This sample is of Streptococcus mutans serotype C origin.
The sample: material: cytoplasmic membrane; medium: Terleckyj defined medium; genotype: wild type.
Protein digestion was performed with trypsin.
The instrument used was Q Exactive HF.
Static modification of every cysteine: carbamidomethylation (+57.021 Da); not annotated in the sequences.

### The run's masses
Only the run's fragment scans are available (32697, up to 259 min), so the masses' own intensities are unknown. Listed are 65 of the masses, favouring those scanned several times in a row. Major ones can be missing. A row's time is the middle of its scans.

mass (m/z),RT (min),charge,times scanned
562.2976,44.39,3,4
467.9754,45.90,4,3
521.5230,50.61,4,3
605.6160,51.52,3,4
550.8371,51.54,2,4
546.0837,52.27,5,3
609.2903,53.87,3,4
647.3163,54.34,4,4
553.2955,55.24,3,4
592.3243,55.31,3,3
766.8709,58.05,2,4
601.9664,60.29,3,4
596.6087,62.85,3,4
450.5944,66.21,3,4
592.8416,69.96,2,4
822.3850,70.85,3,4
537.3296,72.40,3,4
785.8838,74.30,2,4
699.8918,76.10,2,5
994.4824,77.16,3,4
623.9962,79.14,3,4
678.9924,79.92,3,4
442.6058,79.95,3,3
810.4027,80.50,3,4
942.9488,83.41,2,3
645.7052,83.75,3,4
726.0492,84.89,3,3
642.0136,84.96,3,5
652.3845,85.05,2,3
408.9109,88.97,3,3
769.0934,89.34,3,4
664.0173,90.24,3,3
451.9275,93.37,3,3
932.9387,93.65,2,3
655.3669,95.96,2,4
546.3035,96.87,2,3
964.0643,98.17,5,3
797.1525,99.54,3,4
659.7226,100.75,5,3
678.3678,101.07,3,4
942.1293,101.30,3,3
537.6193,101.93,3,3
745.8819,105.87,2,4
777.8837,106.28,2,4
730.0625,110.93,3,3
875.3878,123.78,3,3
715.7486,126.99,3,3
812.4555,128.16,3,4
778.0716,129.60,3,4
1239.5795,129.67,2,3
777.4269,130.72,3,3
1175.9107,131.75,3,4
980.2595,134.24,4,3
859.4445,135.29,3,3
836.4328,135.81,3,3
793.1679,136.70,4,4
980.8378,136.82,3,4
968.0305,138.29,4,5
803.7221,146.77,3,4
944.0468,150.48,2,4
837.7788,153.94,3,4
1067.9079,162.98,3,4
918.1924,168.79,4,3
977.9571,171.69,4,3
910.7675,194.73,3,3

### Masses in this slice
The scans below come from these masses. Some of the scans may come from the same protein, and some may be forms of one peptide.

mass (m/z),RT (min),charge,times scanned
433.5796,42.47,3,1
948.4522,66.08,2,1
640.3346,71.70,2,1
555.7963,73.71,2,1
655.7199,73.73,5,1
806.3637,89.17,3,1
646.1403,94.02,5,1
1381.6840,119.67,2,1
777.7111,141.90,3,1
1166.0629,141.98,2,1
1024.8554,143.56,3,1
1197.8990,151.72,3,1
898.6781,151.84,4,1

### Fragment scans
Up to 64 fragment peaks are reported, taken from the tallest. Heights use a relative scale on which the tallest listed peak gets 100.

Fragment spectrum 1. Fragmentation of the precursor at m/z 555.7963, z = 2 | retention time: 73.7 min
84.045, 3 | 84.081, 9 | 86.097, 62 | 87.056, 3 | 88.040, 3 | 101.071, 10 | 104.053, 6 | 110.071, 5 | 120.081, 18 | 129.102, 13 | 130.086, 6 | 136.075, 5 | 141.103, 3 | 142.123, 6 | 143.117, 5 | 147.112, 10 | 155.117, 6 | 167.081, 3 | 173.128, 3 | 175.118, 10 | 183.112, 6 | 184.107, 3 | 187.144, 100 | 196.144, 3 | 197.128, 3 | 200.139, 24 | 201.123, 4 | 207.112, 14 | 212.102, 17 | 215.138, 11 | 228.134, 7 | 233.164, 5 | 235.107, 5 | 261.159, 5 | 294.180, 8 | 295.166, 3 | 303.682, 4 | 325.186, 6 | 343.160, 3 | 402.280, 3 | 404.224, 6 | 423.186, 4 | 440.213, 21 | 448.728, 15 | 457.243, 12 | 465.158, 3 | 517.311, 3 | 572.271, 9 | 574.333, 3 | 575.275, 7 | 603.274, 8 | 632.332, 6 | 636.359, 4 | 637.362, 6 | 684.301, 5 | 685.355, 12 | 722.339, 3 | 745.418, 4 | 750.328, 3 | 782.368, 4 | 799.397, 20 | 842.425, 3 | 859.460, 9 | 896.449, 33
Matched peaks:
  147.112 y1
  294.180 y2
  457.243 y3
  572.271 y4
  685.355 y5
  799.397 y6
  896.449 y7
  448.728 y7^2
  215.138 b2
  129.102 y1-18
  130.086 y1-17
  440.213 y3-17
  782.368 y6-17
  197.128 b2-18
  187.144 a2
  184.107 PN-28 internal
  200.139 NL-28 internal
  212.102 PN internal
  228.134 NL internal
  325.186 IPN internal
  343.160 NLD internal
  603.274 PNLDY internal
  84.081 immonium K-17
  86.097 immonium L/I
  87.056 immonium N
  88.040 immonium D
  120.081 immonium F
  136.075 immonium Y
Ranked matches:
1. TIPNLDYFK [confident, 99%]

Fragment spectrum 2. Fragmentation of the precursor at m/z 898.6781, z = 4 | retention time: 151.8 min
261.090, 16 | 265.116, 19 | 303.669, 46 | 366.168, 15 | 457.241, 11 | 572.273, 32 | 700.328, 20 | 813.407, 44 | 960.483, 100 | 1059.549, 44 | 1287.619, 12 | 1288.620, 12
Matched peaks:
  457.241 y3
  572.273 y4
  700.328 y5
  813.407 y6
  960.483 y7
  1059.549 y8
  265.116 b2
  366.168 b3
  261.090 ME internal
Ranked matches:
1. TYTAEDFAAYKAEQGLAMEVDDLVFIQDYFK [fairly confident, 90%]

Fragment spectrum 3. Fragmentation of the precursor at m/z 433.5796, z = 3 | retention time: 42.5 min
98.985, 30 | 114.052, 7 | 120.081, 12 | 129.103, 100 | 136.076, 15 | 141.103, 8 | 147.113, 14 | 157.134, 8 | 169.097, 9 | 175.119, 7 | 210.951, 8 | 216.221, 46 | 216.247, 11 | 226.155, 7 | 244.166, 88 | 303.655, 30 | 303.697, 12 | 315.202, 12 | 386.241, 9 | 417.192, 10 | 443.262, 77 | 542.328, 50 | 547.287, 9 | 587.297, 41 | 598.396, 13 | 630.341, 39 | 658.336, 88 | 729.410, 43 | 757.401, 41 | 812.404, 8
Matched peaks:
  147.113 y1
  244.166 y2
  315.202 y3
  386.241 y4
  443.262 y5
  542.328 y6
  417.192 b3
  587.297 b5
  658.336 b6
  757.401 b7
  129.103 y1-18
  226.155 y2-18
  630.341 a6
  729.410 a7
  141.103 AP-28 internal
  169.097 AP internal
Ranked matches:
1. RMELGAVVGAAPK [confident, 99%]

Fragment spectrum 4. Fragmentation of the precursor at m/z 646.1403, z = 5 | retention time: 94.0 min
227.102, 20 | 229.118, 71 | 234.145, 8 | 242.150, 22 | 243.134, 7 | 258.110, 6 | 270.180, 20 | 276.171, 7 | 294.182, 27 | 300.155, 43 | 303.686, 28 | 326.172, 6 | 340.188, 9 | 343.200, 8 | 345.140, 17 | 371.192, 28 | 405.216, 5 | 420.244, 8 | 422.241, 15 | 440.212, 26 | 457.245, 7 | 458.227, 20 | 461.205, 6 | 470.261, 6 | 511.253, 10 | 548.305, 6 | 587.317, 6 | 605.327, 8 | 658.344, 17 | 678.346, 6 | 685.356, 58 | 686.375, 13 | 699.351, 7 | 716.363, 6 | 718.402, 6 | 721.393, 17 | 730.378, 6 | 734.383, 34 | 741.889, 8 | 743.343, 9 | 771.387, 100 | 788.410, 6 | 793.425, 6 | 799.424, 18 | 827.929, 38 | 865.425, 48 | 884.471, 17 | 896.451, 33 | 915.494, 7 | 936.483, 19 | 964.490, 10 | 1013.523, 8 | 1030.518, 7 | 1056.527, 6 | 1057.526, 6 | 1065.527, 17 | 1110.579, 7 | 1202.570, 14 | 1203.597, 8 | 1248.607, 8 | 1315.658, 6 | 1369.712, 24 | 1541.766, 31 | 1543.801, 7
Relative to scan 1, this peptide measures about 2116.09 Da heavier. Shared peaks include that scan's y2, y3, y5 and y7.
Matched peaks:
  294.182 y2
  457.245 y3
  685.356 y5
  896.451 y7
  1110.579 y9
  276.171 b2
  605.327 b5
  440.212 y3-17
  587.317 b5-18
Ranked matches:
1. FKDITLPIRPQEFSNSDKTIPNLDYFK [fairly confident, 90%]

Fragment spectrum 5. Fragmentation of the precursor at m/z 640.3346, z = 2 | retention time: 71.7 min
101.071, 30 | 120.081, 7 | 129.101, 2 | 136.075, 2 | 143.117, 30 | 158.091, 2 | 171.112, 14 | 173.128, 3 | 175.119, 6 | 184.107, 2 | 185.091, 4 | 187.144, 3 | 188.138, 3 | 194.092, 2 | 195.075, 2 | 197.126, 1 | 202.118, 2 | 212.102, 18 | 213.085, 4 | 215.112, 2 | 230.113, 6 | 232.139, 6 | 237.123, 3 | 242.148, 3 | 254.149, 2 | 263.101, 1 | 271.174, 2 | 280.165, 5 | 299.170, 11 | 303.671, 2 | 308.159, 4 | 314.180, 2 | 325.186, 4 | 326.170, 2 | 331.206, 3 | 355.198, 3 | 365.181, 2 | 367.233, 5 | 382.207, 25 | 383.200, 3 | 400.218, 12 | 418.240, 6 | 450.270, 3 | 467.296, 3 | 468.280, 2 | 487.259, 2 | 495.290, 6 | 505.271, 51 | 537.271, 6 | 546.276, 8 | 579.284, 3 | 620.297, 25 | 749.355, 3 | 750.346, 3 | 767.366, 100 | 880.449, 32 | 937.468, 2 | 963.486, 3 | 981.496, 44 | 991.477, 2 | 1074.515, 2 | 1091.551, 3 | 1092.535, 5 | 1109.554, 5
Matched peaks:
  175.119 y1
  232.139 y2
  331.206 y3
  418.240 y4
  505.271 y5
  620.297 y6
  767.366 y7
  880.449 y8
  981.496 y9
  1109.554 y10
  171.112 b2
  299.170 b3
  400.218 b4
  158.091 y1-17
  215.112 y2-17
  314.180 y3-17
  487.259 y5-18
  749.355 y7-18
  750.346 y7-17
  963.486 y9-18
  1091.551 y10-18
  1092.535 y10-17
  546.276 y10-18^2
  382.207 b4-18
  495.290 b5-18
  143.117 a2
  271.174 a3
  202.118 QT-28 internal
  212.102 QT-18 internal
  230.113 QT internal
  242.148 LQ internal
  263.101 FD internal
  101.071 immonium Q
  120.081 immonium F
Ranked matches:
1. GLQTIFDSSVGR [confident, 99%]

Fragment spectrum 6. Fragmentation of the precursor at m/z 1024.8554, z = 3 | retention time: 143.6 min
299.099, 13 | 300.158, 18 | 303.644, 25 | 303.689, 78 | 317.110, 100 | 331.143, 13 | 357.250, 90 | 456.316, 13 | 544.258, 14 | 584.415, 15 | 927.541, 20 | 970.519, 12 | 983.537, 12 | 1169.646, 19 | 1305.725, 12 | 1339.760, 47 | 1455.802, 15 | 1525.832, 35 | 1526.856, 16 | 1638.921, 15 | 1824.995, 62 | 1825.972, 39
Matched peaks:
  357.250 y3
  456.316 y4
  584.415 y5
  927.541 y8
  1339.760 y12
  1525.832 y14
  1638.921 y15
  1824.995 y17
  317.110 b3
  299.099 b3-18
  331.143 CVA internal
Ranked matches:
1. SNDFGAGGVCVAIGELADGLEIDLDKVPLK [fairly confident, 90%]

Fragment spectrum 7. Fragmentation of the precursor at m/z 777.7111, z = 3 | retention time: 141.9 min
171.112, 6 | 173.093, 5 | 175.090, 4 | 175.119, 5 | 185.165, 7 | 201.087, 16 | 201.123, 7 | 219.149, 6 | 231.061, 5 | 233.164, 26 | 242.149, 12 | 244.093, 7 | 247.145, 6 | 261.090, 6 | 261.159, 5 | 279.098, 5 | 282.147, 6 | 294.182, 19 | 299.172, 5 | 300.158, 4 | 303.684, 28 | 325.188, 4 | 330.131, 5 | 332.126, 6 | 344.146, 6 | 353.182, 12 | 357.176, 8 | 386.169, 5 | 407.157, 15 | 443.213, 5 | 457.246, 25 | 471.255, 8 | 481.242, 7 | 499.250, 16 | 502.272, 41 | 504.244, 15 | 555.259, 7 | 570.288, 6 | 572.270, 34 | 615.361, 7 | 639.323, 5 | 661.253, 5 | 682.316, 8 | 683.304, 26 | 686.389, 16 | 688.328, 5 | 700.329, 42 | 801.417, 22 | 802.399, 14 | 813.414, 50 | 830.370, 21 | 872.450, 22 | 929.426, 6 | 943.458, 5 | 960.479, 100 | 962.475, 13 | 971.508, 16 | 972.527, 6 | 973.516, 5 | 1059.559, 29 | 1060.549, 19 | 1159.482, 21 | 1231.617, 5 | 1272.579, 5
Compared with scan 2, this peptide measures about 1260.57 Da lighter. The peaks in common include scan 2's y3, y4, y5, y6, y7 and y8.
Matched peaks:
  294.182 y2
  457.246 y3
  572.270 y4
  700.329 y5
  813.414 y6
  960.479 y7
  1059.559 y8
  201.087 b2
  386.169 b4
  499.250 b5
  570.288 b6
  830.370 b8
  929.426 b9
  1159.482 b11
  1272.579 b12
  682.316 y5-18
  683.304 y5-17
  943.458 y7-17
  481.242 b5-18
  173.093 a2
  471.255 a5
  171.112 GL internal
  219.149 VF-28 internal
  231.061 DD internal
  233.164 FI-28 internal
  242.149 IQ internal
  244.093 QD internal
  247.145 VF internal
  261.090 ME internal
  261.159 FI internal
  279.098 DY internal
  299.172 QGL internal
  330.131 VDD internal
  332.126 AME internal
  344.146 EVD internal
  357.176 IQD internal
  407.157 QDY internal
  443.213 VDDL internal
  504.244 FIQD internal
Ranked matches:
1. AEQGLAMEVDDLVFIQDYFK [confident, 99%]

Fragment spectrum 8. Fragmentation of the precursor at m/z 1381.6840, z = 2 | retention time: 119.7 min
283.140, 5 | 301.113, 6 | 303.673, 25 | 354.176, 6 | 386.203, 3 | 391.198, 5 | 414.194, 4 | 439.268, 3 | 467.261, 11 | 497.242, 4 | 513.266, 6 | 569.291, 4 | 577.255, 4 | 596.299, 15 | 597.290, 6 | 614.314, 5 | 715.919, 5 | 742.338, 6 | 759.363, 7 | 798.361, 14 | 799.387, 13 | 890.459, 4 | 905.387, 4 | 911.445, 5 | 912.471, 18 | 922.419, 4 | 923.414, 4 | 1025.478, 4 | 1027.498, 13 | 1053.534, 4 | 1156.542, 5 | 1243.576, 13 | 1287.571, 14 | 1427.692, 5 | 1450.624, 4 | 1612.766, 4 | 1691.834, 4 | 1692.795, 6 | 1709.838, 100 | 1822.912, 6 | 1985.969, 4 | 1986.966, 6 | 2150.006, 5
Matched peaks:
  799.387 y6
  912.471 y7
  1027.498 y8
  1156.542 y9
  1243.576 y10
  1427.692 y12
  1612.766 y14
  1709.838 y15
  1822.912 y16
  1985.969 y17
  614.314 b6
  1053.534 b9
  798.361 y14-17^2
  1691.834 y15-18
  1692.795 y15-17
  596.299 b6-18
  597.290 b6-17
  759.363 b7-18
  922.419 b8-18
  923.414 b8-17
  283.140 PGQ internal
  301.113 GEN internal
  354.176 PGQA internal
  414.194 GENI internal
  1986.966 y17+i
Ranked matches:
1. TVGENIYYIPGQAISEDINFDYIK [fairly confident, 90%]

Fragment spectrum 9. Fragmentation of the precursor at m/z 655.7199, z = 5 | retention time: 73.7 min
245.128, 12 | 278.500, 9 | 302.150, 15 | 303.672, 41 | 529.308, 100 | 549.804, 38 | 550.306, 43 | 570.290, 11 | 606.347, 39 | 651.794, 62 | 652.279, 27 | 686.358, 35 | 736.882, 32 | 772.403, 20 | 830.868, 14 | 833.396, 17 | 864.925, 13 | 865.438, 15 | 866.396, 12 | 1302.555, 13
Matched peaks:
  529.308 y5
  549.804 y11^2
  606.347 y12^2
  686.358 y13^2
  736.882 y14^2
  772.403 y15^2
  1302.555 b11
  651.794 b11^2
  830.868 b15^2
  866.396 b16^2
  302.150 y3-17
  245.128 PF internal
  550.306 y11^2+i
Ranked matches:
1. NETHNHPTEIEPFGGAATCIGGAIRDPLSGR [fairly confident, 90%]

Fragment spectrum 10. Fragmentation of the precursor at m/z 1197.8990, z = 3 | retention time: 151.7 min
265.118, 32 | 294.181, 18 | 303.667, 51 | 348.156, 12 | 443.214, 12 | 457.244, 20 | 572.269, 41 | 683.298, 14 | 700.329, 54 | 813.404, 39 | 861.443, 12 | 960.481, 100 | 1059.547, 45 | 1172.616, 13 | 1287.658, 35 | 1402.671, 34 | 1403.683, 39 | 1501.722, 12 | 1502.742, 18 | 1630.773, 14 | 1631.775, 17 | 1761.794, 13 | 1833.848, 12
Same neutral mass as scan 2, at another charge and at about the same time. Recurring here: that scan's b2, y3, y4, y5, y6, y7 and y8.
Matched peaks:
  294.181 y2
  457.244 y3
  572.269 y4
  700.329 y5
  813.404 y6
  960.481 y7
  1059.547 y8
  1287.658 y10
  1402.671 y11
  265.118 b2
  683.298 y5-17
  348.156 b3-18
  1501.722 b27-18^2
  443.214 VDDL internal
  1403.683 y11+i
Ranked matches:
1. TYTAEDFAAYKAEQGLAMEVDDLVFIQDYFK [fairly confident, 90%]

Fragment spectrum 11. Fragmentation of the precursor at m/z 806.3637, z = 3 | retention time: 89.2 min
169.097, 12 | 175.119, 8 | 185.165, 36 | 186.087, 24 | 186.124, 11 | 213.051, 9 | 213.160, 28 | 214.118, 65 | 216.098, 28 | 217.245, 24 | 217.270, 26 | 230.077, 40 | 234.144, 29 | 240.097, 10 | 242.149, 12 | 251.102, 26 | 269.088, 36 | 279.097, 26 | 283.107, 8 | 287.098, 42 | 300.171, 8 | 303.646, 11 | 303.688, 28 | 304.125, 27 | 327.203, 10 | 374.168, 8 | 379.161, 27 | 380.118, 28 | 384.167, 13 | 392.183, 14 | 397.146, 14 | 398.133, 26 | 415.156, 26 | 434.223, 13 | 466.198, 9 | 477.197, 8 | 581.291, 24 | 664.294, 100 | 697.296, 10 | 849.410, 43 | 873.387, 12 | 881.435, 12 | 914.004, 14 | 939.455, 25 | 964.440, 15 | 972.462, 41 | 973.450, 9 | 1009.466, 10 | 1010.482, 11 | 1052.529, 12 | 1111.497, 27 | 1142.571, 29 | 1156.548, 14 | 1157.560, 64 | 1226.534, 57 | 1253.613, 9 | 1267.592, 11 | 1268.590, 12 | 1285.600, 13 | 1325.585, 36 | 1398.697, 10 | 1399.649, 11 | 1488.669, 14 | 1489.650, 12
Matched peaks:
  234.144 y2
  664.294 y6
  849.410 y8
  964.440 y9
  1111.497 y10
  1226.534 y11
  1488.669 y13
  230.077 b2
  287.098 b3
  415.156 b4
  213.051 b2-17
  269.088 b3-18
  397.146 b4-18
  398.133 b4-17
  697.296 b6-17
  379.161 SQY internal
  477.197 VDFD internal
Ranked matches:
1. DNGQIWSQYVDFDGKPSMDSK [confident, 99%]

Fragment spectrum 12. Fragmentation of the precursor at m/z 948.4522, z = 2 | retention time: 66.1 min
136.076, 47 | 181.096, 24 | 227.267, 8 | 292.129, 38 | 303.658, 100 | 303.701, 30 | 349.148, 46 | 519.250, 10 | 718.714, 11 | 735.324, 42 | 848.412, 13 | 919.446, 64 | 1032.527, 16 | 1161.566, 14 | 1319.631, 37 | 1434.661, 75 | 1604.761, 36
Matched peaks:
  519.250 y4
  848.412 y7
  919.446 y8
  1032.527 y9
  1319.631 y12
  1434.661 y13
  1604.761 y15
  292.129 b2
  349.148 b3
  735.324 b7
  1161.566 b11
  136.076 immonium Y
Ranked matches:
1. YQGLN[+0.9840]GTEIAISESQER [confident, 99%]

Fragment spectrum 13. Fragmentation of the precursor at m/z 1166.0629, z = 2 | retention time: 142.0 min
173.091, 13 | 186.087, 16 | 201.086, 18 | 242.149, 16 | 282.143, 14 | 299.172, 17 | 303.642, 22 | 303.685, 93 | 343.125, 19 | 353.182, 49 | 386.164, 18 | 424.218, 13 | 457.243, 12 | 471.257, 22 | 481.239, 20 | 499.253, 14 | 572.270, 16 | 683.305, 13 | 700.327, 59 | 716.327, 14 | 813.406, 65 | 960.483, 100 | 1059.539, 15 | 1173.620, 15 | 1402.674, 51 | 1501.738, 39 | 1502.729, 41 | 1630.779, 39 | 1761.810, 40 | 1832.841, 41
The same neutral mass as scan 7, at another charge and at about the same time. Shared peaks include scan 7's b4, b5, y3, y4, y5, y6, y7 and y8.
Matched peaks:
  457.243 y3
  572.270 y4
  700.327 y5
  813.406 y6
  960.483 y7
  1059.539 y8
  1402.674 y11
  1501.738 y12
  1630.779 y13
  1761.810 y14
  1832.841 y15
  201.086 b2
  386.164 b4
  499.253 b5
  481.239 b5-18
  683.305 b7-18
  173.091 a2
  186.087 QG internal
  242.149 IQ internal
  299.172 QGL internal
Ranked matches:
1. AEQGLAMEVDDLVFIQDYFK [confident, 99%]

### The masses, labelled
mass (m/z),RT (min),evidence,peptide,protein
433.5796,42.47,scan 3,RMELGAVVGAAPK,purL
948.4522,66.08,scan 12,YQGLN[+0.9840]GTEIAISESQER,purL
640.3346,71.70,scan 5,GLQTIFDSSVGR,purL
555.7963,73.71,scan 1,TIPNLDYFK,a variant or close relative of purL
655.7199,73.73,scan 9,NETHNHPTEIEPFGGAATCIGGAIRDPLSGR,purL
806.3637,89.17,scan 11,DNGQIWSQYVDFDGKPSMDSK,purL
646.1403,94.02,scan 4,FKDITLPIRPQEFSNSDKTIPNLDYFK,a variant or close relative of purL
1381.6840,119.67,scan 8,TVGENIYYIPGQAISEDINFDYIK,purL
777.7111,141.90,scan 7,AEQGLAMEVDDLVFIQDYFK,purL
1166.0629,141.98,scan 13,AEQGLAMEVDDLVFIQDYFK,purL
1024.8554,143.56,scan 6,SNDFGAGGVCVAIGELADGLEIDLDKVPLK,purL
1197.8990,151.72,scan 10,TYTAEDFAAYKAEQGLAMEVDDLVFIQDYFK,purL
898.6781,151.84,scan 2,TYTAEDFAAYKAEQGLAMEVDDLVFIQDYFK,purL

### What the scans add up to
- Scans 1, 2, 3, 4, 5, 6, 7, 8, 9, 10, 11, 12 and 13: 11 peptides of Phosphoribosylformylglycinamidine synthase, (FGAM synthase) (purL, Q8DWL5) or of its close relatives.